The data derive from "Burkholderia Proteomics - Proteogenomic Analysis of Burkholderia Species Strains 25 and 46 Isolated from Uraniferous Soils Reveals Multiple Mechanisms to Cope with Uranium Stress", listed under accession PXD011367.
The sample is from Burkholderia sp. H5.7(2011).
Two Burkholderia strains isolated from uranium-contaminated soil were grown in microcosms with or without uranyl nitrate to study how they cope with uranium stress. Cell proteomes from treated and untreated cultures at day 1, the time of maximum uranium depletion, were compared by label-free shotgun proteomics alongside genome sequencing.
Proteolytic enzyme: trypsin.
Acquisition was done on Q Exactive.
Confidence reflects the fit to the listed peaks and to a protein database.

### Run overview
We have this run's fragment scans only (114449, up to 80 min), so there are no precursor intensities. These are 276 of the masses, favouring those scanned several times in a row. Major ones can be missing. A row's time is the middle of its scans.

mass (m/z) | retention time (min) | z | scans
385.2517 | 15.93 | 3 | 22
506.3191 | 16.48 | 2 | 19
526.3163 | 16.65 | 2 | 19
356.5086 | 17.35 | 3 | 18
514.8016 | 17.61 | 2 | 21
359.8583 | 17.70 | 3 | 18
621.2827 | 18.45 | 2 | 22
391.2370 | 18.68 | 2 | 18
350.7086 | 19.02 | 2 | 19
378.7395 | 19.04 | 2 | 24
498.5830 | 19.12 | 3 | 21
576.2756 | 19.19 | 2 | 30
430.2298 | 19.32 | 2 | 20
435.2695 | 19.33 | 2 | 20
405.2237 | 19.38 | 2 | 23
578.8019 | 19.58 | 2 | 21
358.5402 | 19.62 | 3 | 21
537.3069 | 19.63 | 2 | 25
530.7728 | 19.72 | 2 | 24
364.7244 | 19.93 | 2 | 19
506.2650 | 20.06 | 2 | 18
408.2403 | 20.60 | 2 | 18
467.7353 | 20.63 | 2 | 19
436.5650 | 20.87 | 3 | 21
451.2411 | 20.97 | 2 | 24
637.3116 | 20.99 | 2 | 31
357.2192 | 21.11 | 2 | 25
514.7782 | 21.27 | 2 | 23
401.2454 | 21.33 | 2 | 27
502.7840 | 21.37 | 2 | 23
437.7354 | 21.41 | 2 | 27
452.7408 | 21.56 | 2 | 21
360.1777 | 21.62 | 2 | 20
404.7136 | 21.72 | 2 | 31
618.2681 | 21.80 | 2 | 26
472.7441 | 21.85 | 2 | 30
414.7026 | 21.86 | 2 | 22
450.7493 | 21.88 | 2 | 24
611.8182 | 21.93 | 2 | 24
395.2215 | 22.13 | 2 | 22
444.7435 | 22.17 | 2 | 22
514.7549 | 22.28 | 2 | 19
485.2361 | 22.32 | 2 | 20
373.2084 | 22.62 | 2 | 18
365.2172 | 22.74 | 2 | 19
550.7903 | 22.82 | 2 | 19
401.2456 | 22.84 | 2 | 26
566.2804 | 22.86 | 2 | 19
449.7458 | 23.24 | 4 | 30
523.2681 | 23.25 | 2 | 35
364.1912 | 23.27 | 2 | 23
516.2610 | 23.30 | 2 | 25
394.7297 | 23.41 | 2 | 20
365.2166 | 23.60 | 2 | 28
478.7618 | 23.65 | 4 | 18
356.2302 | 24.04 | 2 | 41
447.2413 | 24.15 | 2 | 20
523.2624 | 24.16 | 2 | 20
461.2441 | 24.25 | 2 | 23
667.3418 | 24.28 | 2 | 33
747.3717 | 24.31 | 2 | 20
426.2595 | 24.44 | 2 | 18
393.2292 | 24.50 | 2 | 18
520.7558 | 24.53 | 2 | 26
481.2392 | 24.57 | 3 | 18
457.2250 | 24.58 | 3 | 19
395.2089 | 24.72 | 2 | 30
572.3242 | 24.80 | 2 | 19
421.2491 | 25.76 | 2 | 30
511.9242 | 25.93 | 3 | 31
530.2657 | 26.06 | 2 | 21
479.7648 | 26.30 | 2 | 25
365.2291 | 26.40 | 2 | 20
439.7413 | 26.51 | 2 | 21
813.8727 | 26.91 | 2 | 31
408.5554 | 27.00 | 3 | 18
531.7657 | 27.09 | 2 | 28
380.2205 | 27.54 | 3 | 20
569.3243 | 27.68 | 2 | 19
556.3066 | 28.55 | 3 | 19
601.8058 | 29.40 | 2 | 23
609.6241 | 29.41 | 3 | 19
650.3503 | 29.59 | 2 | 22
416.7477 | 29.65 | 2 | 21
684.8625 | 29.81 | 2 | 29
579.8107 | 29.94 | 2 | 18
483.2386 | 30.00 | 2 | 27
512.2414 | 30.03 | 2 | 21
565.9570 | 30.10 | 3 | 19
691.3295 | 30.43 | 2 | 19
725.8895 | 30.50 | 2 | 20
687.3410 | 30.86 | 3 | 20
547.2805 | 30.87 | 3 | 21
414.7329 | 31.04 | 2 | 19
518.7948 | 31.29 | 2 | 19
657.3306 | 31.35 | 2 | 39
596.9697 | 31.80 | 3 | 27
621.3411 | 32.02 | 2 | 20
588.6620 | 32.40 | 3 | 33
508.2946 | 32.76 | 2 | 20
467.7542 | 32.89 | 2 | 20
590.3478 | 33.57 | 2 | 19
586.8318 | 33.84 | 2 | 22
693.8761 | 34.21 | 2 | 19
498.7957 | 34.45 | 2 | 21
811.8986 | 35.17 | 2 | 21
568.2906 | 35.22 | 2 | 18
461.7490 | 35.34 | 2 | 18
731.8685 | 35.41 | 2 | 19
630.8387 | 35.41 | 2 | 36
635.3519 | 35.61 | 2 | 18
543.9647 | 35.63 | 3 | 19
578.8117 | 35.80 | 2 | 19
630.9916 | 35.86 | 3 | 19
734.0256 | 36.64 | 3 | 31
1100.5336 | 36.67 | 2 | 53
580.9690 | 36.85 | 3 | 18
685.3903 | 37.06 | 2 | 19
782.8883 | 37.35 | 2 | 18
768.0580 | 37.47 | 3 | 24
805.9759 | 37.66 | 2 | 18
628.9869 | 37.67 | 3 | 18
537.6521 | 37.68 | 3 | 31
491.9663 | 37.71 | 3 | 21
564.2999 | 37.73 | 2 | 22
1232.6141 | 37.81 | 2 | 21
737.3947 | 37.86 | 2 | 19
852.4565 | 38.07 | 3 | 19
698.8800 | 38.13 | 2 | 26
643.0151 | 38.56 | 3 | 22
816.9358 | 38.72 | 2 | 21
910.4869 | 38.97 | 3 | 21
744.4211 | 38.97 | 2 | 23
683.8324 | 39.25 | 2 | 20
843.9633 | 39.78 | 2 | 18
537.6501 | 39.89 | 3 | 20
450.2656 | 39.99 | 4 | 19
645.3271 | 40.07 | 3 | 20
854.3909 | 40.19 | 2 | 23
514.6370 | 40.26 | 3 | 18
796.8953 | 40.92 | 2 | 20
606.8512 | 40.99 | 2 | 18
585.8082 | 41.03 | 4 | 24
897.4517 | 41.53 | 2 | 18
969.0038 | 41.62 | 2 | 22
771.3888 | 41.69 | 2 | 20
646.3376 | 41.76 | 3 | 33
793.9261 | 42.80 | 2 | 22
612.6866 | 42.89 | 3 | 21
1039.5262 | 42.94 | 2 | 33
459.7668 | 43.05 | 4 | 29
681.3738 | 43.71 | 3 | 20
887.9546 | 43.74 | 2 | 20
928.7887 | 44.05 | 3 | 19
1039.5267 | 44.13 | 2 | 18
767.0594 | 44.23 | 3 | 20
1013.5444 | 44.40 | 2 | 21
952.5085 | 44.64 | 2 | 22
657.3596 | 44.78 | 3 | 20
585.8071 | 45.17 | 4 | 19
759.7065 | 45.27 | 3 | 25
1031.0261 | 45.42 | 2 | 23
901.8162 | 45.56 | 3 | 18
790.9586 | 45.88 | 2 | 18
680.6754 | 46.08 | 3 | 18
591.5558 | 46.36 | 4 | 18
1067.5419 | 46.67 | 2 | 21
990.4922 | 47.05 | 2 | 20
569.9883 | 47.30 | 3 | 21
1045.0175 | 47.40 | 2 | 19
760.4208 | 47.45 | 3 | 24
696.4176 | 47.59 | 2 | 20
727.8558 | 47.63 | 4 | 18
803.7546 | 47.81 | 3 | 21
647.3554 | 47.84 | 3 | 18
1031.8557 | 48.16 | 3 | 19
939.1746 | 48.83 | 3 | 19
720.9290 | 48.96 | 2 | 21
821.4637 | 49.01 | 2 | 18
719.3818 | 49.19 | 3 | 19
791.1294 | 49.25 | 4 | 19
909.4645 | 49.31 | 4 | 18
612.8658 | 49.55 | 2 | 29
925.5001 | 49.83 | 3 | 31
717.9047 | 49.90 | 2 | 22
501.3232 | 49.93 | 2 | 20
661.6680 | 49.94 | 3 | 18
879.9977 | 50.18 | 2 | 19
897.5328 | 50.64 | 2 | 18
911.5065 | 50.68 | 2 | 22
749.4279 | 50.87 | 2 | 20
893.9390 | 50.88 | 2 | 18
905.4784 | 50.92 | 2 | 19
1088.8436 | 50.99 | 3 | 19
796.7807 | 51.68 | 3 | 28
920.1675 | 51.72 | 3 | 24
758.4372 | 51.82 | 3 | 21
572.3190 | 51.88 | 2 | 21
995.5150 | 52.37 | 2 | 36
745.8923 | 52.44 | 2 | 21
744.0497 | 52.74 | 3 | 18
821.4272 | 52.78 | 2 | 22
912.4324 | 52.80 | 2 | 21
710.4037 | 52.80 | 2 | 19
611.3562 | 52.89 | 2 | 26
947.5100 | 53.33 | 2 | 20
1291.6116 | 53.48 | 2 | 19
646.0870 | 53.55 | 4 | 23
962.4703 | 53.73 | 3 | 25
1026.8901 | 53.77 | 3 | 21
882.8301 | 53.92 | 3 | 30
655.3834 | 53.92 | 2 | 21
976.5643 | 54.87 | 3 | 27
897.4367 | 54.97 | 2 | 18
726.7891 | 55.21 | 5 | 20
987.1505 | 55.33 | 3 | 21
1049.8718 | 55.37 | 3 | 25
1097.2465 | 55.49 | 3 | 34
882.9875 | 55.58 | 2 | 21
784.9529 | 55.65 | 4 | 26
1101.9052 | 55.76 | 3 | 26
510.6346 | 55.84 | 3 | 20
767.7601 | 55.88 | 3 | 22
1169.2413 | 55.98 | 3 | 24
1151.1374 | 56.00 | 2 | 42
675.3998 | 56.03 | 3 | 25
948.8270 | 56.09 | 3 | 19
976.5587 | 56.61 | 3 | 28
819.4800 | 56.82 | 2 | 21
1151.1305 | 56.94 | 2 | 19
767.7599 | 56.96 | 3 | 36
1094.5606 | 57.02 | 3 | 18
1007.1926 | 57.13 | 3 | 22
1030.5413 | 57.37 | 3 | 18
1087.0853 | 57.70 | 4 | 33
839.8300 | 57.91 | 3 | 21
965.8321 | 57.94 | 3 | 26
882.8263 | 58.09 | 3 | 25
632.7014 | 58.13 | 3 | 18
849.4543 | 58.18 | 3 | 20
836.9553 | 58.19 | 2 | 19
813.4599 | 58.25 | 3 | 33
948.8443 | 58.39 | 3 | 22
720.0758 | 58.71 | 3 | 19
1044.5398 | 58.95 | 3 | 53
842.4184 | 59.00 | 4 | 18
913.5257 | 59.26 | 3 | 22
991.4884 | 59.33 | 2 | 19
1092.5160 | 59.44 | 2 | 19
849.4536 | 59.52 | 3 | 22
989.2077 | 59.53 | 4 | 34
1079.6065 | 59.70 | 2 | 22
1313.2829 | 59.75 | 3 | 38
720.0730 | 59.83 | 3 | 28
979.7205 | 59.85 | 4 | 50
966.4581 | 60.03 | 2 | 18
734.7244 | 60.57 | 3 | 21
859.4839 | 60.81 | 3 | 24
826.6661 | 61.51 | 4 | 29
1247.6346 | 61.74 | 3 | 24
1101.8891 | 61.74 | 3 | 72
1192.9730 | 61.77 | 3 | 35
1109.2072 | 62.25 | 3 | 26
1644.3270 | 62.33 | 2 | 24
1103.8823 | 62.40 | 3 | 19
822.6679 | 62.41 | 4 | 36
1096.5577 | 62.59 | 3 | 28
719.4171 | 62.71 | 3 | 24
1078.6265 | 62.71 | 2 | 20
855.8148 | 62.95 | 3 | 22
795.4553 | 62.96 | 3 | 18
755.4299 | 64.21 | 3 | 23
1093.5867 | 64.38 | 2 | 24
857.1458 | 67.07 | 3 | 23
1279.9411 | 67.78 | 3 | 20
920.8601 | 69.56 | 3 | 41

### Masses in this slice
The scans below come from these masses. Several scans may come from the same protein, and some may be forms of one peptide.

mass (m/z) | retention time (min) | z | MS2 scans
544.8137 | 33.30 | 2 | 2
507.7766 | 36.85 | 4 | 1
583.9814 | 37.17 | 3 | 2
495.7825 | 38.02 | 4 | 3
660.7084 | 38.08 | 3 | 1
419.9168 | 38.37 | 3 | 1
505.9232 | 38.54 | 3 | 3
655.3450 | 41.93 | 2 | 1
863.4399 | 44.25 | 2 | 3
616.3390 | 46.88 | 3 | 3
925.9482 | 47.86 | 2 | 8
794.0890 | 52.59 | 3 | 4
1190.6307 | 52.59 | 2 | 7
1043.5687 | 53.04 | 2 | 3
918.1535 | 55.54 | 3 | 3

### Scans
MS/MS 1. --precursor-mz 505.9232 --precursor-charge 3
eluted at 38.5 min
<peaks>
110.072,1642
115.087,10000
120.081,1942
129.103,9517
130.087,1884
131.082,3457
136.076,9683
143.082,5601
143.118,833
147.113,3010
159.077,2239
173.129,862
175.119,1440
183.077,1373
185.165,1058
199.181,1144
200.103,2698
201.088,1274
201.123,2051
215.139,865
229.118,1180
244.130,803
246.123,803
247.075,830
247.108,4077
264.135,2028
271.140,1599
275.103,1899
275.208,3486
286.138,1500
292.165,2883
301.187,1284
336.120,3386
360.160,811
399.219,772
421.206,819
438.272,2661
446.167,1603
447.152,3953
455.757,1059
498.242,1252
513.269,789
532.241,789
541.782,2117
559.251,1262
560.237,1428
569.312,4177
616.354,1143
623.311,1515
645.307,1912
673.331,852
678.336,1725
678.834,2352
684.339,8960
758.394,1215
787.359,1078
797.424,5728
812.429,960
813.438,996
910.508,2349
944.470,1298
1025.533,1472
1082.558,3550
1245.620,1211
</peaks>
Labelled peaks: y1 +K 147.113, y2 +K 275.208, y3 +Y 438.272, y4 +M 569.312, y5 +D 684.339, y6 +L 797.424, y6²⁺ 399.219, y7 +L 910.508, y7²⁺ 455.757, y8 +D 1025.533, y8²⁺ 513.269, y9 +G 1082.558, y9²⁺ 541.782, y10 +Y 1245.620, y10²⁺ 623.311, b2 +AA 143.082, b3 +Q 271.140, y1-H2O 129.103, y1-NH3 130.087, y11-H2O²⁺ 678.336, y11-NH3²⁺ 678.834, a2 115.087, int(AQ) 200.103, int(DL-CO) 201.123, int(DL) 229.118, int(DM) 247.075, int(GDL) 286.138, int(YK) 292.165, int(YGD) 336.120, int(LDM) 360.160, immonium Y 136.076
Candidates: {"AAQYGDLLDMYKK": "almost certain"}
From: Glutamyl-tRNA(Gln) amidotransferase subunit A (gatA, A0A2S8J589, Burkholderia cepacia)

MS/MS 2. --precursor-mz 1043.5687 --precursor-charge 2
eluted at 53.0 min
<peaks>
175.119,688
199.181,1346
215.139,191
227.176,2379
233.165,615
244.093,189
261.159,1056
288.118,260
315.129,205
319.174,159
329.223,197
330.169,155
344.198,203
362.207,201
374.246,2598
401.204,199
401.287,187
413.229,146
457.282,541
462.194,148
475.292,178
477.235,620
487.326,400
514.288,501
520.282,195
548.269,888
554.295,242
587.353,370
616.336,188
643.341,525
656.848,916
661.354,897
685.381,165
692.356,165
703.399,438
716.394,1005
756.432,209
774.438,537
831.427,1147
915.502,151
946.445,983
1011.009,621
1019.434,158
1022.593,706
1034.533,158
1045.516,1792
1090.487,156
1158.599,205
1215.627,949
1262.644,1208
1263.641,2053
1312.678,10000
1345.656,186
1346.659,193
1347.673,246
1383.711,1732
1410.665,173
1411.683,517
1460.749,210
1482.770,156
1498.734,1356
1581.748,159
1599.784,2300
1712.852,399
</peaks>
Labelled peaks: y1 +R 175.119, y5 587.353, y6 +E 716.394, y7 +D 831.427, y8 +D 946.445, y9 +V 1045.516, y10 +I 1158.599, y11 +G 1215.627, y12 +P 1312.678, y12²⁺ 656.848, y14 +EG 1498.734, y15 +T 1599.784, y16 +L 1712.852, b2 +II 227.176, b3 +F 374.246, b4 +L 487.326, b7 +TEG 774.438, y15-H2O 1581.748, b7-H2O 756.432, a2 199.181, prec-H2O²⁺ 1034.533, int(LT) 215.139, int(IF-CO) 233.165, int(IF) 261.159, int(TEG) 288.118, int(FLT-H2O) 344.198, int(FLT) 362.207, int(LTEG) 401.204, int(IFLT) 475.292
Candidates: {"IIFLTEGPGIVDDEGE(me)LVR": "about even"}
From: Amino-acid acetyltransferase (argA, A0AA88Z6H6, Burkholderia cepacia), if the peptide is right

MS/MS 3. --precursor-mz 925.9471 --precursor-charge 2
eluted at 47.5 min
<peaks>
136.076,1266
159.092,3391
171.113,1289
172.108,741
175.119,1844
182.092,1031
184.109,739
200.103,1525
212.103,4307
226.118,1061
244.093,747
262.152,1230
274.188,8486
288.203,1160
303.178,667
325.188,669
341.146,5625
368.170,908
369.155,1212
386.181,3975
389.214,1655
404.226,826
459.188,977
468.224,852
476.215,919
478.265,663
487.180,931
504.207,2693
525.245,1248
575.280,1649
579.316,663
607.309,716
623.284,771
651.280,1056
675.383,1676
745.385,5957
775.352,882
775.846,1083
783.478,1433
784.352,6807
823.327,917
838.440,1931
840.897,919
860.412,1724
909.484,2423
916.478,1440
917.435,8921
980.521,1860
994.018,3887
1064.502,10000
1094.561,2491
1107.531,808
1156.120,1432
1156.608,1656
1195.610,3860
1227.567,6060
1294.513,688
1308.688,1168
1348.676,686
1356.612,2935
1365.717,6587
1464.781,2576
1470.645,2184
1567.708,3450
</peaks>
Labelled peaks: y1 +R 175.119, y2 +V 274.188, y3 +D 389.214, y5 +AD 575.280, y7 +GL 745.385, y8 +D 860.412, y9 +G 917.435, y10 +F 1064.502, y11 +Y 1227.567, y12 +E 1356.612, y13 +N 1470.645, y14 +P 1567.708, y14²⁺ 784.352, y15²⁺ +L 840.897, b2 +IG 171.113, y14-H2O²⁺ 775.352, y14-NH3²⁺ 775.846, b5-NH3 478.265, b6-NH3 607.309, int(PN-CO) 184.109, int(PN) 212.103, int(NE) 244.093, int(LPN) 325.188, int(PNE) 341.146, int(PNEY) 504.207, int(PNEYF) 651.280, immonium Y 136.076
Candidates: {"IGLPNEYFGDGLADDVR": "almost certain"}
From: Glutamyl-tRNA(Gln) amidotransferase subunit A (gatA, A0A2S8J589, Burkholderia cepacia)

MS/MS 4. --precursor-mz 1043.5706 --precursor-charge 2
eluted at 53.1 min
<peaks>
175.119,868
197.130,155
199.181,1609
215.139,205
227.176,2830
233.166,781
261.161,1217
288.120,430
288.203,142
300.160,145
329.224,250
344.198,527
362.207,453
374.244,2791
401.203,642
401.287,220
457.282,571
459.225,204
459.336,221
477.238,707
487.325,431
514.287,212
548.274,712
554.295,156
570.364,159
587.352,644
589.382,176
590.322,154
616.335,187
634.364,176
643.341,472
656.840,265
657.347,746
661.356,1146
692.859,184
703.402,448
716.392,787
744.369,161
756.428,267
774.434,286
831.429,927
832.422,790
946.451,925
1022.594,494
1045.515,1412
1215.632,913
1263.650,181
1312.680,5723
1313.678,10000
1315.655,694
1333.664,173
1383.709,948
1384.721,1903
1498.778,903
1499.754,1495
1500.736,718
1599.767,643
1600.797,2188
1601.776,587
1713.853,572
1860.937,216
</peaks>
Labelled peaks: y1 +R 175.119, y5 587.352, y6 +E 716.392, y7 +D 831.429, y8 +D 946.451, y9 +V 1045.515, y11 +GI 1215.632, y12 +P 1312.680, y12²⁺ 656.840, y15 +TEG 1599.767, b2 +II 227.176, b3 +F 374.244, b4 +L 487.325, b7 +TEG 774.434, b14 1499.754, b5-H2O 570.364, b7-H2O 756.428, a2 199.181, a4 459.336, int(LT-H2O) 197.130, int(LT) 215.139, int(IF-CO) 233.166, int(IF) 261.161, int(TEG) 288.120, int(FLT-H2O) 344.198, int(FLT) 362.207, int(LTEG) 401.203
Candidates: {"IIFLTEGPGIVDDEGE(me)LVR": "about even", "IIFLTEGPGIVDDEGELVR(me)": "less likely"}
From: Amino-acid acetyltransferase (argA, A0AA88Z6H6, Burkholderia cepacia), if the peptide is right

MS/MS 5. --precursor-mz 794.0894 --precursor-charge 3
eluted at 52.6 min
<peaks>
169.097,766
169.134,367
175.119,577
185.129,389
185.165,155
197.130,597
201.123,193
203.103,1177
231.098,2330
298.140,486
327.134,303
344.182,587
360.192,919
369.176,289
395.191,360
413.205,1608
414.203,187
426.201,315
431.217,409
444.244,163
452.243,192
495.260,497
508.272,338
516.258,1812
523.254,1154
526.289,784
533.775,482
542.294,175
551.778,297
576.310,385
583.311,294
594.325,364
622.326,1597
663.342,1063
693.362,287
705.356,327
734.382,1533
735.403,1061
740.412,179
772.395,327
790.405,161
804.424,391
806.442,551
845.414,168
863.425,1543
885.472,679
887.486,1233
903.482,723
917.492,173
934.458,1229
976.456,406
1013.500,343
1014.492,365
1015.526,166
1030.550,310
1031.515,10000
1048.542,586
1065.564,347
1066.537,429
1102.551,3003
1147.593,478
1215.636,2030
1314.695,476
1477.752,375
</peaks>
Labelled peaks: y1 +R 175.119, y5 576.310, y6 +S 663.342, y7 +A 734.382, y8 +E 863.425, y9 +A 934.458, y10 +P 1031.515, y10²⁺ 516.258, y11 +A 1102.551, y11²⁺ 551.778, y12 +I 1215.636, y13 +V 1314.695, y14 +Y 1477.752, b2 +TE 231.098, b3 +L 344.182, b4 +S 431.217, b7 +IPV 740.412, b8 +Y 903.482, b9 +Y 1066.537, y8-H2O 845.414, y10-H2O 1013.500, y10-NH3 1014.492, b4-H2O 413.205, b5-H2O 526.289, b8-H2O 885.472, b9-H2O 1048.542, b10-H2O 1147.593, a2 203.103, int(AP) 169.097, int(PV-CO) 169.134, int(IA) 185.129, int(PV) 197.130, int(LS) 201.123, int(PAE) 298.140, int(YY) 327.134, int(PVY) 360.192, int(APAE) 369.176, int(VYY) 426.201, int(PVYY) 523.254, int(PVYYV) 622.326
Candidates: {"TELSIPVYYVIAPAEASSNLSR": "almost certain"}
From: Glutamyl-tRNA(Gln) amidotransferase subunit A (gatA, A0A2S8J589, Burkholderia cepacia)

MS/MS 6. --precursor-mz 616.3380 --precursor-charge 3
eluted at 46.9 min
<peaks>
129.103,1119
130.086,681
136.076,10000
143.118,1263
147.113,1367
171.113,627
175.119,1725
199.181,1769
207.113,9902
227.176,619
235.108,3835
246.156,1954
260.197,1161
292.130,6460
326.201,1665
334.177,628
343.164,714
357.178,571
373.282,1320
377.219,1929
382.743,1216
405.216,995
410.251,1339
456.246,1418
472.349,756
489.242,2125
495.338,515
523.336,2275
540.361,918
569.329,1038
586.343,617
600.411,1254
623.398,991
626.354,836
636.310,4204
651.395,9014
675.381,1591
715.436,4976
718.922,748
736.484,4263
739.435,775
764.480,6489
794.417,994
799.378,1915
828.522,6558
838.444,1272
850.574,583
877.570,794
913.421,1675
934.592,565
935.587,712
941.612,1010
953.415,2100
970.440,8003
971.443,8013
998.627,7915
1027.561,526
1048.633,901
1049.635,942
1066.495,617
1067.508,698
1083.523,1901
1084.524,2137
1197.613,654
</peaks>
Labelled peaks: y1 +R 175.119, y2 +A 246.156, y4 +NE 489.242, y5 +F 636.310, y6 +Y 799.378, y7 +N 913.421, y8 +G 970.440, y9 +I 1083.523, b4 410.251, b5 +L 523.336, b6 +Q 651.395, b6²⁺ 326.201, b7 +I 764.480, b7²⁺ 382.743, b8 +I 877.570, b9 +G 934.592, b10 +N 1048.633, y8-NH3 953.415, y9-NH3 1066.495, a5 495.338, a6 623.398, a7 736.484, int(GL-CO) 143.118, int(GL) 171.113, int(II-CO) 199.181, int(II) 227.176, immonium Y 136.076, y8 M+1 971.443, b10 M+1 1049.635, y9 M+1 1084.524
Candidates: {"RPVGLQIIGNYFNEAR": "almost certain"}
From: Glutamyl-tRNA(Gln) amidotransferase subunit A (gatA, A0A2S8J589, Burkholderia cepacia)
Likely also present: AYGLIDQVLLK [z=2] - y1 147.113, b2 235.108, y2 260.197, b3 292.130, y3 373.282, b4 405.216, y4 472.349, y5 600.411, y6 715.436, y7 828.522, y8 941.612, y9 998.627

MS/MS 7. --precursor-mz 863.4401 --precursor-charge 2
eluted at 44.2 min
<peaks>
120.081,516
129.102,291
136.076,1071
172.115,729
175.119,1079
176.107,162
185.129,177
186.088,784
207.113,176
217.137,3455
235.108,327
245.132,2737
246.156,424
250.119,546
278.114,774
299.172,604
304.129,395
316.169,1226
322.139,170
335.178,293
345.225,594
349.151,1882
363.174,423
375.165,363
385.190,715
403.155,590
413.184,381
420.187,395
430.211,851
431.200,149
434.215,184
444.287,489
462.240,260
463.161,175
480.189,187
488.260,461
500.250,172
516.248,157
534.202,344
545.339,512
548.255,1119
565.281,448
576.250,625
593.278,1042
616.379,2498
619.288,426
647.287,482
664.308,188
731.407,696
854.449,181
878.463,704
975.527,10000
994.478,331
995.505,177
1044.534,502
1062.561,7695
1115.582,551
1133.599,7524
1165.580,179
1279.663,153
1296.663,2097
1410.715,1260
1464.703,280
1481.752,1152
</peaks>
Labelled peaks: y1 +R 175.119, y2 +A 246.156, y3 +V 345.225, y4 +V 444.287, y5 +T 545.339, y6 +A 616.379, y7 +D 731.407, y8 +F 878.463, y9 +P 975.527, y9²⁺ 488.260, y10 +S 1062.561, y11 +A 1133.599, y12 +Y 1296.663, y13 +N 1410.715, y14 +A 1481.752, b2 +ML 245.132, b3 +A 316.169, b4 +N 430.211, b5 +Y 593.278, b6 +A 664.308, y10-H2O 1044.534, y11-H2O 1115.582, y14-NH3 1464.703, b4-NH3 413.184, b5-NH3 576.250, b6-NH3 647.287, a2 217.137, a5 565.281, int(LA) 185.129, int(AN) 186.088, int(YA-CO) 207.113, int(YA) 235.108, int(NY-CO) 250.119, int(NY) 278.114, int(LAN) 299.172, int(YAS-H2O) 304.129, int(YAS) 322.139, int(ANY) 349.151, int(ANYA) 420.187, immonium F 120.081, immonium Y 136.076
Candidates: {"MLANYASPFDATVVAR": "almost certain"}
From: a variant or close relative of Glutamyl-tRNA(Gln) amidotransferase subunit A (gatA, A0A2S8J589, Burkholderia cepacia)

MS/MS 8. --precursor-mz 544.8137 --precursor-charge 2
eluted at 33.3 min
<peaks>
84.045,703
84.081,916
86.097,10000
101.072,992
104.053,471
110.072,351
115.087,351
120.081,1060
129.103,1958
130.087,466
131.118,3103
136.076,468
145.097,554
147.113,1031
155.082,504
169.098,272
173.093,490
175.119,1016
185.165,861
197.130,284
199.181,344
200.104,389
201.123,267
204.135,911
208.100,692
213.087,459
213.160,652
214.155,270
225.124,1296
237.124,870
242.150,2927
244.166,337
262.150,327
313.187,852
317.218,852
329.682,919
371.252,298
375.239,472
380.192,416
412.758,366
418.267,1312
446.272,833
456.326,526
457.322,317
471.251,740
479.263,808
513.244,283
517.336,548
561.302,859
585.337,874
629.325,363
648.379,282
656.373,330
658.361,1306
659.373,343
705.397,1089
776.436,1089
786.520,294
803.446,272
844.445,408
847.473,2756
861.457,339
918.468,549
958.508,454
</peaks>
Labelled peaks: y1 +K 147.113, y2 +G 204.135, y3 +L 317.218, y4 +T 418.267, y5 +V 517.336, y6 +M 648.379, y7 +G 705.397, y8 +A 776.436, y9 +A 847.473, b2 +LQ 242.150, b3 +A 313.187, y1-H2O 129.103, y1-NH3 130.087, y10-NH3 958.508, y10-H2O²⁺ 479.263, b2-NH3 225.124, a2 214.155, int(QA) 200.104, int(VT) 201.123, immonium Q-NH3 84.045, immonium K-NH3 84.081, immonium L/I 86.097, immonium Q 101.072, immonium M 104.053
Candidates: {"LQAAGMVTLGK": "almost certain"}
From: Glutamyl-tRNA(Gln) amidotransferase subunit A (gatA, A0A2S8J589, Burkholderia cepacia)
Likely also present: TADFAPALER [z=2] - b2 173.093, y1 175.119, y5 585.337, y6 656.373, y7 803.446, y8 918.468

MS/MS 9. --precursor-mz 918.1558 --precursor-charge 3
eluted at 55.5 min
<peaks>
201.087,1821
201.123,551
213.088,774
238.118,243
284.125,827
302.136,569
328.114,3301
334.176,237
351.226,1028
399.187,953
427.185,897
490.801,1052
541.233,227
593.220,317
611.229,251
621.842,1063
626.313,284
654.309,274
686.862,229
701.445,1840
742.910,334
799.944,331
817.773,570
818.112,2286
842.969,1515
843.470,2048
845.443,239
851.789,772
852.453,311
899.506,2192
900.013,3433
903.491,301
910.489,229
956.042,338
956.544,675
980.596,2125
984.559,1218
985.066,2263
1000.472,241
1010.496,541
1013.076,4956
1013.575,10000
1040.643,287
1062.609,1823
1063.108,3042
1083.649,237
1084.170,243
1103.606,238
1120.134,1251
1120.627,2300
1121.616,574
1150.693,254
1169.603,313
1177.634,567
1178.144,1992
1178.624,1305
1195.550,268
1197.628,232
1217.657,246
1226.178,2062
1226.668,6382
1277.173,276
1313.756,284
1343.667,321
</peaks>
Labelled peaks: y6 701.445, y6²⁺ 351.226, y8 +SD 903.491, y11²⁺ +PLE 621.842, y13²⁺ +IE 742.910, y15²⁺ +SL 842.969, y16²⁺ +L 899.506, y17²⁺ +I 956.042, y18²⁺ +G 984.559, y19²⁺ +G 1013.076, y20²⁺ +V 1062.609, y21²⁺ +D 1120.134, y22²⁺ +D 1177.634, y23²⁺ +P 1226.178, y23³⁺ 817.773, b2 +EA 201.087, b3 +T 302.136, b4 +P 399.187, y23-NH3²⁺ 1217.657, b3-H2O 284.125, b6-H2O 611.229, int(PDD) 328.114, int(PDDV) 427.185, y15²⁺ M+1 843.470, y16²⁺ M+1 900.013, y17²⁺ M+1 956.544, y18²⁺ M+1 985.066, y19²⁺ M+1 1013.575, y20²⁺ M+1 1063.108, y21²⁺ M+1 1120.627
Candidates: {"EATPDDVGGILSLIEPLESDGTLVRR": "almost certain"}
From: Amino-acid acetyltransferase (argA, A0AA88Z6H6, Burkholderia cepacia)

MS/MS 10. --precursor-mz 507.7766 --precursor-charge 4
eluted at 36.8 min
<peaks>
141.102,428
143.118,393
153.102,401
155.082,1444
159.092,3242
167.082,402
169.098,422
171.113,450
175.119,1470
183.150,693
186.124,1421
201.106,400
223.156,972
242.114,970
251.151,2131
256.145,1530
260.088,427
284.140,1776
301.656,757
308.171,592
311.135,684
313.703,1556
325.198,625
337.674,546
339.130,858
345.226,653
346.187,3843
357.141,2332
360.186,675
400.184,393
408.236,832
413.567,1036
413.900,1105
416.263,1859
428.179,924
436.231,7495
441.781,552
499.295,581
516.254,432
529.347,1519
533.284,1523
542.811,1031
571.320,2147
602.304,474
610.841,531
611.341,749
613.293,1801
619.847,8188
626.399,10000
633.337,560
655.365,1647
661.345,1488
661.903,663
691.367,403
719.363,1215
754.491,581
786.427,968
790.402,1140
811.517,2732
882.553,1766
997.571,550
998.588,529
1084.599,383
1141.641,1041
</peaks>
Labelled peaks: y1 +R 175.119, y3 +GL 345.226, y4 +A 416.263, y5 +L 529.347, y6 +P 626.399, y6²⁺ 313.703, y7 +K 754.491, y8 +G 811.517, y9 +A 882.553, y9²⁺ 441.781, y10 +D 997.571, y10²⁺ 499.295, y11²⁺ +S 542.811, y12 +G 1141.641, y12²⁺ 571.320, y13²⁺ +P 619.847, y13³⁺ 413.567, y14²⁺ +A 655.365, b2 +HL 251.151, b3 +G 308.171, b4 +Q 436.231, b5 +P 533.284, b6 +W 719.363, b6²⁺ 360.186, b7 +A 790.402, b10²⁺ +PGS 516.254, y13-H2O²⁺ 610.841, a2 223.156, a4 408.236, a6 691.367, int(AP-CO) 141.102, int(LG-CO) 143.118, int(PG) 155.082, int(AP) 169.098, int(LG) 171.113, int(GK) 186.124, int(PGS) 242.114, int(PW-CO) 256.145, int(GSD) 260.088, int(PW) 284.140, int(PGSD) 357.141, int(PGSDA) 428.179, immonium W 159.092, y13³⁺ M+1 413.900, y13-H2O²⁺ M+1 611.341
Candidates: {"HLGQPWAPGSDAGKPLAGLR": "almost certain"}
From: a variant or close relative of Glutamyl-tRNA(Gln) amidotransferase subunit A (gatA, A0A2S8J589, Burkholderia cepacia)

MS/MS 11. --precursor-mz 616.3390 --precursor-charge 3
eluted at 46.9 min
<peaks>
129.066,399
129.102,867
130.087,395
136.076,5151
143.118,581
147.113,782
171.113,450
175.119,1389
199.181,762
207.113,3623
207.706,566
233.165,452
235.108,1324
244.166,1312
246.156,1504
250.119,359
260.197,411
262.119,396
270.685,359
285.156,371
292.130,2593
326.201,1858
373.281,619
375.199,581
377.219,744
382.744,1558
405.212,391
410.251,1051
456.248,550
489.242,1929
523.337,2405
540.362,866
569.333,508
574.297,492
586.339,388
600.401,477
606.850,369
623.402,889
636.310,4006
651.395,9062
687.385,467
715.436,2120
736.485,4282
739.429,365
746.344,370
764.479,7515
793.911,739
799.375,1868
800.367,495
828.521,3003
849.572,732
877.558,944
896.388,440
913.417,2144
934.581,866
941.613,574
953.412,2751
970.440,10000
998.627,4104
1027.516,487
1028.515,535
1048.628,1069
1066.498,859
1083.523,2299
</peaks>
Same precursor as scan 6 and at about the same time. The peaks in common include scan 6's y1, y2, y4, y5, y6, y7, y8 and y9.
Labelled peaks: y1 +R 175.119, y2 +A 246.156, y3 +E 375.199, y4 +N 489.242, y5 +F 636.310, y6 +Y 799.375, y7 +N 913.417, y8 +G 970.440, y9 +I 1083.523, b4 410.251, b5 +L 523.337, b6 +Q 651.395, b6²⁺ 326.201, b7 +I 764.479, b7²⁺ 382.744, b8 +I 877.558, b9 +G 934.581, b10 +N 1048.628, y7-NH3 896.388, y8-NH3 953.412, y9-NH3 1066.498, a6 623.402, a7 736.485, a8 849.572, int(GL-CO) 143.118, int(GL) 171.113, int(FN) 262.119, int(IGN) 285.156, immonium Y 136.076
Candidates: {"RPVGLQIIGNYFNEAR": "almost certain"}
From: Glutamyl-tRNA(Gln) amidotransferase subunit A (gatA, A0A2S8J589, Burkholderia cepacia)
Likely also present: AYGLIDQVLLK [z=2] - y1 147.113, b2 235.108, y2 260.197, b3 292.130, y3 373.281, b4 405.212, y6 715.436, y7 828.521, y9 998.627

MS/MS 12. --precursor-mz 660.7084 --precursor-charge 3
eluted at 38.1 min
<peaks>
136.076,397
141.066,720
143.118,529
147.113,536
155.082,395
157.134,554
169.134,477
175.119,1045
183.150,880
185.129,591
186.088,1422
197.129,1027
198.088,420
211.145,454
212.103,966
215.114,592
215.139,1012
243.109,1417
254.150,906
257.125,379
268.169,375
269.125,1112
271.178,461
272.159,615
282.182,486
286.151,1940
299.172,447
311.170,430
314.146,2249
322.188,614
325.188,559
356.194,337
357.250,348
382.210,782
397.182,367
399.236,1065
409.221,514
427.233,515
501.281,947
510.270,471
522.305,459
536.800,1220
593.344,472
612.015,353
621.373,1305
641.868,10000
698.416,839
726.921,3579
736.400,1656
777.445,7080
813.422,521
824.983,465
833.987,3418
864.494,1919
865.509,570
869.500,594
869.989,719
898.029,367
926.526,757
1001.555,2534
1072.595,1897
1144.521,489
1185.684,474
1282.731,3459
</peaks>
Labelled peaks: y1 +R 175.119, y4 +FVT 522.305, y5 +V 621.373, y6 +D 736.400, y7 +K 864.494, y8 +H 1001.555, y8²⁺ 501.281, y9 +A 1072.595, y9²⁺ 536.800, y10 +I 1185.684, y10²⁺ 593.344, y11 +P 1282.731, y11²⁺ 641.868, y12²⁺ +L 698.416, y13²⁺ +G 726.921, y14²⁺ +T 777.445, y15²⁺ +L 833.987, y16²⁺ +A 869.500, y18²⁺ +GG 926.526, b3 +GAG 186.088, b4 +G 243.109, b5 +A 314.146, b6 +L 427.233, y15-H2O²⁺ 824.983, b6-H2O 409.221, b7-H2O 510.270, a4 215.114, a5 286.151, a6 399.236, int(AL-CO) 157.134, int(LP-CO) 183.150, int(AL) 185.129, int(LT-H2O) 197.129, int(LP) 211.145, int(LT) 215.139, int(LTG-H2O) 254.150, int(AGGA) 257.125, int(GLP) 268.169, int(LTG) 272.159, int(PIA) 282.182, int(GGAL) 299.172, int(IAH) 322.188
Candidates: {"GAGGALTGLPIAHKDVFVTR": "almost certain"}
From: Glutamyl-tRNA(Gln) amidotransferase subunit A (gatA, A0A2S8J589, Burkholderia cepacia)

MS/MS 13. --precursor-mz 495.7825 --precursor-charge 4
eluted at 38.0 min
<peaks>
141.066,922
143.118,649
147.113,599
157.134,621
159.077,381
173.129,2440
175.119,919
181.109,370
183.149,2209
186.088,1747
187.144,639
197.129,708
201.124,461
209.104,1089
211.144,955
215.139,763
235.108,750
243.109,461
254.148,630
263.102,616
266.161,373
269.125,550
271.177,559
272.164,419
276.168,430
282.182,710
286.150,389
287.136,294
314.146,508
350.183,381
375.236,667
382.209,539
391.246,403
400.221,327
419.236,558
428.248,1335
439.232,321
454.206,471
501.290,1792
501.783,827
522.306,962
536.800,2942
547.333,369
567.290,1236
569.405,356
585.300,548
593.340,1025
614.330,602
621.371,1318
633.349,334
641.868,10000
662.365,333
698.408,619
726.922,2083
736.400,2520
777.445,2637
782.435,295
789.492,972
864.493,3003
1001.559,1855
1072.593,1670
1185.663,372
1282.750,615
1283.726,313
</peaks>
The same neutral mass as scan 12, at another charge and at about the same time. Shared peaks include that scan's y8, y9, y9²⁺, y10²⁺, y11²⁺, y12²⁺, y13²⁺ and y14²⁺.
Labelled peaks: y1 +R 175.119, y2 +T 276.168, y3 +V 375.236, y4 +F 522.306, y5 +V 621.371, y6 +D 736.400, y7 +K 864.493, y8 +H 1001.559, y9 +A 1072.593, y9²⁺ 536.800, y10²⁺ +I 593.340, y11²⁺ +P 641.868, y11³⁺ 428.248, y12²⁺ +L 698.408, y13²⁺ +G 726.922, y14²⁺ +T 777.445, b3 +GAG 186.088, b4 +G 243.109, b5 +A 314.146, b8 +LTG 585.300, y11-NH3²⁺ 633.349, b8-H2O 567.290, a5 286.150, int(TG-H2O) 141.066, int(TG) 159.077, int(VT-CO) 173.129, int(AH-CO) 181.109, int(LP-CO) 183.149, int(LT-CO) 187.144, int(LT-H2O) 197.129, int(VT) 201.124, int(AH) 209.104, int(LP) 211.144, int(LT) 215.139, int(HK) 266.161, int(PIA) 282.182, int(PIAHK) 547.333, int(PIAHKD) 662.365
Candidates: {"GAGGALTGLPIAHKDVFVTR": "almost certain"}
From: Glutamyl-tRNA(Gln) amidotransferase subunit A (gatA, A0A2S8J589, Burkholderia cepacia)

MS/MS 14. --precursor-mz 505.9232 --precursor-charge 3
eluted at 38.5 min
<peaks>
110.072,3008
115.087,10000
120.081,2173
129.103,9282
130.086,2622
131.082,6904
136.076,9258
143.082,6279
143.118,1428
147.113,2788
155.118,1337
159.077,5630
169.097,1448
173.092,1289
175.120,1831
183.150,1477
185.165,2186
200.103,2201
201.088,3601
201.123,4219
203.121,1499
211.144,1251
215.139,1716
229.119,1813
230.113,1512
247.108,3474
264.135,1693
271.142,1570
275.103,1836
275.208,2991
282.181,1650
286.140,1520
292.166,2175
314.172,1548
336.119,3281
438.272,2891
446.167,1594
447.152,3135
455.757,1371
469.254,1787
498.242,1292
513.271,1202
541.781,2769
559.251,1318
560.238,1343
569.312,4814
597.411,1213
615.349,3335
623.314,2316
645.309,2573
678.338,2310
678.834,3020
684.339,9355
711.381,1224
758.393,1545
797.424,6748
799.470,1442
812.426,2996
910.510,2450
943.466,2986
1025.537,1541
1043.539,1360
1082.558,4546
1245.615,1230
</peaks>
The same precursor as scan 1 and at about the same time. Recurring here: that scan's y7, y7²⁺, y8, y8²⁺, y9, y9²⁺, y10 and y10²⁺.
Labelled peaks: y1 +K 147.113, y2 +K 275.208, y3 +Y 438.272, y4 +M 569.312, y5 +D 684.339, y6 +L 797.424, y7 +L 910.510, y7²⁺ 455.757, y8 +D 1025.537, y8²⁺ 513.271, y9 +G 1082.558, y9²⁺ 541.781, y10 +Y 1245.615, y10²⁺ 623.314, b2 +AA 143.082, b3 +Q 271.142, y1-H2O 129.103, y1-NH3 130.086, y11-H2O²⁺ 678.338, y11-NH3²⁺ 678.834, a2 115.087, int(AQ) 200.103, int(DL-CO) 201.123, int(DL) 229.119, int(GDL) 286.140, int(YK) 292.166, int(YGD) 336.119, immonium Y 136.076
Candidates: {"AAQYGDLLDMYKK": "almost certain"}
From: Glutamyl-tRNA(Gln) amidotransferase subunit A (gatA, A0A2S8J589, Burkholderia cepacia)

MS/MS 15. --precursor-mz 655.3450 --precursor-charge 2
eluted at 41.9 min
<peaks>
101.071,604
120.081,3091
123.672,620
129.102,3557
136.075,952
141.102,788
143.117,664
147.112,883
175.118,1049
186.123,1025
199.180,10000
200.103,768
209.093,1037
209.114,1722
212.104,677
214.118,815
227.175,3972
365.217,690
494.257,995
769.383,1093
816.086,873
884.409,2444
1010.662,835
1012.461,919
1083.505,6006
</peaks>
Labelled peaks: y1 +K 147.112, y3 +AF 365.217, y4 +E 494.257, y6 +FQ 769.383, y7 +D 884.409, y8 +Q 1012.461, y9 +A 1083.505, b2 +II 227.175, y1-H2O 129.102, a2 199.180, int(AQ) 200.103, immonium Q 101.071, immonium F 120.081
Candidates: {"IIAQDFQEAFK": "almost certain"}
From: Glutamyl-tRNA(Gln) amidotransferase subunit A (gatA, A0A2S8J589, Burkholderia cepacia)

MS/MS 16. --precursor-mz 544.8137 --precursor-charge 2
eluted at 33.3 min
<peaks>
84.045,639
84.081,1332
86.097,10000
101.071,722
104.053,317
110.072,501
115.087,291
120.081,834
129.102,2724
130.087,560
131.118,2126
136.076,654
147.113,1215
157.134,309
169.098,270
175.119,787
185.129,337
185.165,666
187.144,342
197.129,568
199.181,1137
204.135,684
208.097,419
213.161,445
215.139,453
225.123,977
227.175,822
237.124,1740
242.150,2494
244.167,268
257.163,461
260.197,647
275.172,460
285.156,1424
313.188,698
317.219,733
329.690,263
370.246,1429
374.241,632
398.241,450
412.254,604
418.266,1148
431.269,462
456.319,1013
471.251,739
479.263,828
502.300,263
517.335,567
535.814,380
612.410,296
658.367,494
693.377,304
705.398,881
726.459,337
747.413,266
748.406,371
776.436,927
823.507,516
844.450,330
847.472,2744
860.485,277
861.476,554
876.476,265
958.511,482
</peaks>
Same precursor as scan 8 and at about the same time. Recurring here: that scan's y1, y2, y3, y4, y5, y7, y8 and y9.
Labelled peaks: y1 +K 147.113, y2 +G 204.135, y3 +L 317.219, y4 +T 418.266, y5 +V 517.335, y7 +GM 705.398, y8 +A 776.436, y9 +A 847.472, b2 +LQ 242.150, b3 +A 313.188, y1-H2O 129.102, y1-NH3 130.087, y10-NH3 958.511, y10-H2O²⁺ 479.263, b2-NH3 225.123, int(TL-CO) 187.144, int(TL-H2O) 197.129, int(TL) 215.139, immonium Q-NH3 84.045, immonium K-NH3 84.081, immonium L/I 86.097, immonium Q 101.071, immonium M 104.053
Candidates: {"LQAAGMVTLGK": "almost certain"}
From: Glutamyl-tRNA(Gln) amidotransferase subunit A (gatA, A0A2S8J589, Burkholderia cepacia)

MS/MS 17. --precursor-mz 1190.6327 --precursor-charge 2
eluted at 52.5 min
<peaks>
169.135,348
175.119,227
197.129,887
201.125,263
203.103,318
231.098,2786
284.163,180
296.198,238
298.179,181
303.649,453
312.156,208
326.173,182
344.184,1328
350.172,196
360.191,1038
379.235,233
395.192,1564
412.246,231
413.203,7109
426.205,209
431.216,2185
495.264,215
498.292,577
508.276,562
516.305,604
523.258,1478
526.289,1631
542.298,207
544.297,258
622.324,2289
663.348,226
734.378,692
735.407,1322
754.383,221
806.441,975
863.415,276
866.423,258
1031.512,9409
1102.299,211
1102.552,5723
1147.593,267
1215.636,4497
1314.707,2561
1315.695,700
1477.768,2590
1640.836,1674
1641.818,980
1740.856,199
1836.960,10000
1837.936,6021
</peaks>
Same neutral mass as scan 5, in a different charge state and at about the same time. Shared peaks include scan 5's y6, y7, y8, y10, y11, y12, y13 and y14.
Labelled peaks: y1 +R 175.119, y6 663.348, y7 +A 734.378, y8 +E 863.415, y10 +PA 1031.512, y11 +A 1102.552, y12 +I 1215.636, y13 +V 1314.707, y14 +Y 1477.768, y15 +Y 1640.836, y17 +PV 1836.960, b2 +TE 231.098, b3 +L 344.184, b4 +S 431.216, b5 +I 544.297, b3-H2O 326.173, b4-H2O 413.203, b5-H2O 526.289, b10-H2O 1147.593, a2 203.103, a5 516.305, int(PV-CO) 169.135, int(PV) 197.129, int(LS) 201.125, int(SIP) 298.179, int(PVY) 360.191, int(VYY) 426.205, int(PVYY) 523.258, int(PVYYV) 622.324, int(PVYYVI) 735.407
Candidates: {"TELSIPVYYVIAPAEASSNLSR": "almost certain"}
From: Glutamyl-tRNA(Gln) amidotransferase subunit A (gatA, A0A2S8J589, Burkholderia cepacia)

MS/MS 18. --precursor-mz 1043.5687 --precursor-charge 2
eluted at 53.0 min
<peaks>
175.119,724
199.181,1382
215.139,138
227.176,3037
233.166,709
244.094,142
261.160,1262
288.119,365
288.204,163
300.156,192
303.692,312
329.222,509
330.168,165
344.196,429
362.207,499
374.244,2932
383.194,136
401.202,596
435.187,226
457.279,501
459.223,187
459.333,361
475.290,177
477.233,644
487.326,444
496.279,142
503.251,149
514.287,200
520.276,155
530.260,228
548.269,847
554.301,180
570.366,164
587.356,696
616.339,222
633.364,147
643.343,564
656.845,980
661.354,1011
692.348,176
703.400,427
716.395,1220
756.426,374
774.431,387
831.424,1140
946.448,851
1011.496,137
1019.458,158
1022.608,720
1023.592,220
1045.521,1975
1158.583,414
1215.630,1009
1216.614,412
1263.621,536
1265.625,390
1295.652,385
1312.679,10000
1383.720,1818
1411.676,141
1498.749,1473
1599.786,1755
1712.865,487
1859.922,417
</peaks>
Labelled peaks: y1 +R 175.119, y5 587.356, y6 +E 716.395, y7 +D 831.424, y8 +D 946.448, y9 +V 1045.521, y10 +I 1158.583, y11 +G 1215.630, y12 +P 1312.679, y12²⁺ 656.845, y14 +EG 1498.749, y15 +T 1599.786, y16 +L 1712.865, y17 +F 1859.922, b2 +II 227.176, b3 +F 374.244, b4 +L 487.326, b7 +TEG 774.431, y12-NH3 1295.652, b5-H2O 570.366, b7-H2O 756.426, b10-H2O 1023.592, a2 199.181, a4 459.333, int(LT) 215.139, int(IF-CO) 233.166, int(IF) 261.160, int(TEG) 288.119, int(FLT-H2O) 344.196, int(FLT) 362.207, int(LTEG) 401.202, int(IFLT) 475.290
Candidates: {"IIFLTEGPGIVDDEGE(me)LVR": "more likely than not"}
From: Amino-acid acetyltransferase (argA, A0AA88Z6H6, Burkholderia cepacia), if the peptide is right

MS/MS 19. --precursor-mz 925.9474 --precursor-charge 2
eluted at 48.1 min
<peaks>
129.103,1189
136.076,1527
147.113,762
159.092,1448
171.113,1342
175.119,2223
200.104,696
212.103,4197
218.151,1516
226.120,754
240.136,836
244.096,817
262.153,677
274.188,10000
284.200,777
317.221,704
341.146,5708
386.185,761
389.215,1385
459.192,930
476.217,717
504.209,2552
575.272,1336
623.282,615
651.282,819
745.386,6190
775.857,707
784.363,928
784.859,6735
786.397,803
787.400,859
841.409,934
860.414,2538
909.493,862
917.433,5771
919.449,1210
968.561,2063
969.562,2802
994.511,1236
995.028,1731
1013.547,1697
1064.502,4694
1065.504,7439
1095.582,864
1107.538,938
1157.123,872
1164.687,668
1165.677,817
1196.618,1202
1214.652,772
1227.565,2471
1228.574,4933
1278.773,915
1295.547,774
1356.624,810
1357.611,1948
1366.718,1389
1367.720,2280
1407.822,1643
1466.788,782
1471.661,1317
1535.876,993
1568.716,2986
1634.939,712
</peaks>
Same precursor as scan 3. Recurring here: that scan's y2, y3, y7, y8, y9, y10, y11 and y14²⁺.
Labelled peaks: y1 +R 175.119, y2 +V 274.188, y3 +D 389.215, y7 745.386, y8 +D 860.414, y9 +G 917.433, y10 +F 1064.502, y11 +Y 1227.565, y14²⁺ +PNE 784.363, b2 +IG 171.113, b3 +L 284.200, b7 787.400, int(PNE) 341.146, int(PNEY) 504.209, int(PNEYF) 651.282, immonium Y 136.076
Candidates: {"IGLPNEYFGDGLADDVR": "almost certain"}
From: Glutamyl-tRNA(Gln) amidotransferase subunit A (gatA, A0A2S8J589, Burkholderia cepacia)

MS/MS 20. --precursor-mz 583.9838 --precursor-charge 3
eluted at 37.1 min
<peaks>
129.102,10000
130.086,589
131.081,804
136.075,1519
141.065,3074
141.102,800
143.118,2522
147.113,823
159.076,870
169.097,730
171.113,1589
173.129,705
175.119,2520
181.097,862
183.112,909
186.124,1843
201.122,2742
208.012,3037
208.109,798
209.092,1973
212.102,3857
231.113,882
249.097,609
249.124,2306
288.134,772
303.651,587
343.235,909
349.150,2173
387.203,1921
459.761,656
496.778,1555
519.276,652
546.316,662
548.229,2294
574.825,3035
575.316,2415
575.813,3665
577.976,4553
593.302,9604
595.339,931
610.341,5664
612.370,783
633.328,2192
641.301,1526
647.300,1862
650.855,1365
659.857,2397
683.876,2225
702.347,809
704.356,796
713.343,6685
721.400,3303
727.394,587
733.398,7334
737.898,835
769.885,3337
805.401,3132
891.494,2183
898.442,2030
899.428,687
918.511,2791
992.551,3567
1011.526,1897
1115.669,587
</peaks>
Labelled peaks: y1 +R 175.119, y5 593.302, y6 +K 721.400, y8 +GI 891.494, y9 +T 992.551, y9²⁺ 496.778, y10²⁺ +V 546.316, y11²⁺ +G 574.825, y12²⁺ +A 610.341, y13²⁺ +F 683.876, y14²⁺ +S 727.394, b2-H2O 208.109, b2-NH3 209.092, b7-H2O 641.301, b10-H2O 898.442, b10-NH3 899.428, b11-H2O 1011.526, prec-H2O³⁺ 577.976, immonium Y 136.075
Candidates: {"QPASFAGVTGIKPTYGR": "almost certain"}
From: Glutamyl-tRNA(Gln) amidotransferase subunit A (gatA, A0A2S8J589, Burkholderia cepacia)

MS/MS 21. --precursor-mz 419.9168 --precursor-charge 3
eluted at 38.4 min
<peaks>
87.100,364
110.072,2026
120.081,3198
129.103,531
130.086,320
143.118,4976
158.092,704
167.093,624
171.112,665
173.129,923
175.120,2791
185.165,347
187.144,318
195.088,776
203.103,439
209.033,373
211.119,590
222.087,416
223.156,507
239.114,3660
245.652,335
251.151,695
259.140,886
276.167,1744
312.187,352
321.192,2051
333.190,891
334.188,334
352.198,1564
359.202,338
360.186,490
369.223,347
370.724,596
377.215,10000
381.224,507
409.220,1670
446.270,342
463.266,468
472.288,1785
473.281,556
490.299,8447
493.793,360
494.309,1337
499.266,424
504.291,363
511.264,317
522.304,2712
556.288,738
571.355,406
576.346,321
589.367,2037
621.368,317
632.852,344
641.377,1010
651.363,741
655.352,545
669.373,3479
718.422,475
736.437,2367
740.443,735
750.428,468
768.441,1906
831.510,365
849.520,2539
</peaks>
Labelled peaks: y1 +R 175.120, y2 +T 276.167, y3 +T 377.215, y4 +L 490.299, y4²⁺ 245.652, y5 +V 589.367, y6 +F 736.437, y7 +I 849.520, y8²⁺ +H 493.793, b2 +GL 171.112, b4 +TH 409.220, b5 +I 522.304, b6 +F 669.373, b7 +V 768.441, y1-NH3 158.092, y2-NH3 259.140, y3-H2O 359.202, y3-NH3 360.186, y4-H2O 472.288, y5-H2O 571.355, y6-H2O 718.422, y7-H2O 831.510, b5-H2O 504.291, b6-H2O 651.363, b7-H2O 750.428, a2 143.118, a4 381.224, a5 494.309, a6 641.377, a7 740.443, int(TT) 203.103, int(TH-CO) 211.119, int(HI-CO) 223.156, int(TH) 239.114, int(HI) 251.151, int(LTH-H2O) 334.188, int(LTH) 352.198, int(THIF) 499.266, immonium H 110.072, immonium F 120.081
Candidates: {"GLTHIFVLTTR": "almost certain"}
From: Amino-acid acetyltransferase (argA, A0AA88Z6H6, Burkholderia cepacia)

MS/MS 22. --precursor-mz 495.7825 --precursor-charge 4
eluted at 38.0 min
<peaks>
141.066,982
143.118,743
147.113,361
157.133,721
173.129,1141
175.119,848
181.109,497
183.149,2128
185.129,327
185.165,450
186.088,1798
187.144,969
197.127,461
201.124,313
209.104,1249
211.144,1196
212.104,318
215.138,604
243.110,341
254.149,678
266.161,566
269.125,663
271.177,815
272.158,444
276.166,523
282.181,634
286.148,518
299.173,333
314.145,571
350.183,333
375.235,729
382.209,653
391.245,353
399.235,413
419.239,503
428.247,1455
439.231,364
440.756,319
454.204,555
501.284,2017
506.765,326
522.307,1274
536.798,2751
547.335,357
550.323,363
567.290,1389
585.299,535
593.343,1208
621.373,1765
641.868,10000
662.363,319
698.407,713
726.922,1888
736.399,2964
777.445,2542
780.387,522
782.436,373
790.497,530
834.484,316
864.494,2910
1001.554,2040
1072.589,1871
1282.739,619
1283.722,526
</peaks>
The same precursor as scan 13 and at about the same time. The peaks in common include scan 13's y9, y9²⁺, y10²⁺, y11²⁺, y11³⁺, y12²⁺, y13²⁺ and y14²⁺.
Labelled peaks: y1 +R 175.119, y2 +T 276.166, y3 +V 375.235, y4 +F 522.307, y5 +V 621.373, y6 +D 736.399, y7 +K 864.494, y8 +H 1001.554, y8²⁺ 501.284, y9 +A 1072.589, y9²⁺ 536.798, y10²⁺ +I 593.343, y11 +P 1282.739, y11²⁺ 641.868, y11³⁺ 428.247, y12²⁺ +L 698.407, y13²⁺ +G 726.922, y14²⁺ +T 777.445, b3 +GAG 186.088, b4 +G 243.110, b5 +A 314.145, b8 +LTG 585.299, b8-H2O 567.290, int(AL-CO) 157.133, int(VT-CO) 173.129, int(AH-CO) 181.109, int(LP-CO) 183.149, int(AL) 185.129, int(LT-CO) 187.144, int(LT-H2O) 197.127, int(VT) 201.124, int(AH) 209.104, int(LP) 211.144, int(LT) 215.138, int(HK) 266.161, int(PIA) 282.181, int(GGAL) 299.173, int(PIAH) 419.239, int(PIAHK) 547.335, int(PIAHKD) 662.363
Candidates: {"GAGGALTGLPIAHKDVFVTR": "almost certain"}
From: Glutamyl-tRNA(Gln) amidotransferase subunit A (gatA, A0A2S8J589, Burkholderia cepacia)

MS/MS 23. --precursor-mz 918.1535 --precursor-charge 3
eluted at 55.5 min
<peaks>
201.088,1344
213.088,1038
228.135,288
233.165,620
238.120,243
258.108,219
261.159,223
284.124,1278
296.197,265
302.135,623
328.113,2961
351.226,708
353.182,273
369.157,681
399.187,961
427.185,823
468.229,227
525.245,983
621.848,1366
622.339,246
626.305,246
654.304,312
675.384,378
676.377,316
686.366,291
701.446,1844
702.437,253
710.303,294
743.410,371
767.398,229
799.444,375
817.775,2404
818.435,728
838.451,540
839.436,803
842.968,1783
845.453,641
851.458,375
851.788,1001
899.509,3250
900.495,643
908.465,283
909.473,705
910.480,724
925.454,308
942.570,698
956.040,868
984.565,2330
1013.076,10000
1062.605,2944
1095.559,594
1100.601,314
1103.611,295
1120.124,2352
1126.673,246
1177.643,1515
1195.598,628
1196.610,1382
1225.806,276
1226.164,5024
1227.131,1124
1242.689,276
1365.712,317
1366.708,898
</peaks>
Same precursor as scan 9 and at about the same time. Recurring here: scan 9's y17²⁺, y18²⁺, y19²⁺, y20²⁺, y21²⁺, y22²⁺, y23²⁺ and y23³⁺.
Labelled peaks: y6 701.446, y6²⁺ 351.226, y11 1242.689, y11²⁺ 621.848, y12²⁺ +E 686.366, y14²⁺ +LI 799.444, y15²⁺ +S 842.968, y16²⁺ +L 899.509, y17²⁺ +I 956.040, y18²⁺ +G 984.565, y19²⁺ +G 1013.076, y20²⁺ +V 1062.605, y21²⁺ +D 1120.124, y22²⁺ +D 1177.643, y23²⁺ +P 1226.164, y23³⁺ 817.775, y24³⁺ +T 851.458, b2 +EA 201.088, b3 +T 302.135, b4 +P 399.187, b3-H2O 284.124, b7-H2O 710.303, int(PD) 213.088, int(GGI) 228.135, int(PDD) 328.113, int(PDDV) 427.185, y24³⁺ M+1 851.788
Candidates: {"EATPDDVGGILSLIEPLESDGTLVRR": "almost certain"}
From: Amino-acid acetyltransferase (argA, A0AA88Z6H6, Burkholderia cepacia)

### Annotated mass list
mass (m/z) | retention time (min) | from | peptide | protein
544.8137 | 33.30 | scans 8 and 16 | LQAAGMVTLGK | gatA
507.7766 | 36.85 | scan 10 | HLGQPWAPGSDAGKPLAGLR | a variant or close relative of gatA
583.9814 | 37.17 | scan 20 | QPASFAGVTGIKPTYGR | gatA
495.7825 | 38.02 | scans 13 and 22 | GAGGALTGLPIAHKDVFVTR | gatA
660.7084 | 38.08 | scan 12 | GAGGALTGLPIAHKDVFVTR | gatA
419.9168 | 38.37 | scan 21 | GLTHIFVLTTR | argA
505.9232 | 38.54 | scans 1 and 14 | AAQYGDLLDMYKK | gatA
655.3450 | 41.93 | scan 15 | IIAQDFQEAFK | gatA
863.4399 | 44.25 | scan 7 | MLANYASPFDATVVAR | a variant or close relative of gatA
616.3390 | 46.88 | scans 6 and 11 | RPVGLQIIGNYFNEAR | gatA
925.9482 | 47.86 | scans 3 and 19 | IGLPNEYFGDGLADDVR | gatA
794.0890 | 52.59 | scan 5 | TELSIPVYYVIAPAEASSNLSR | gatA
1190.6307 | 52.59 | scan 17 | TELSIPVYYVIAPAEASSNLSR | gatA
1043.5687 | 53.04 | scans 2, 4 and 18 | IIFLTEGPGIVDDEGE(me)LVR (uncertain) | argA, if the peptide is right
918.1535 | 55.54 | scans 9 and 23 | EATPDDVGGILSLIEPLESDGTLVRR | argA

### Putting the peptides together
- Scans 1, 3, 5, 6, 7, 8, 10, 11, 12, 13, 14, 15, 16, 17, 19, 20 and 22: 10 peptides of Glutamyl-tRNA(Gln) amidotransferase subunit A (gatA, A0A2S8J589, Burkholderia cepacia) or of its close relatives.
- Scans 9, 21 and 23: 2 peptides of Amino-acid acetyltransferase (argA, A0AA88Z6H6, Burkholderia cepacia). These scans cover residues 317-342 and 410-420 of its 459 residues. Scans 2, 4 and 18 may belong here too.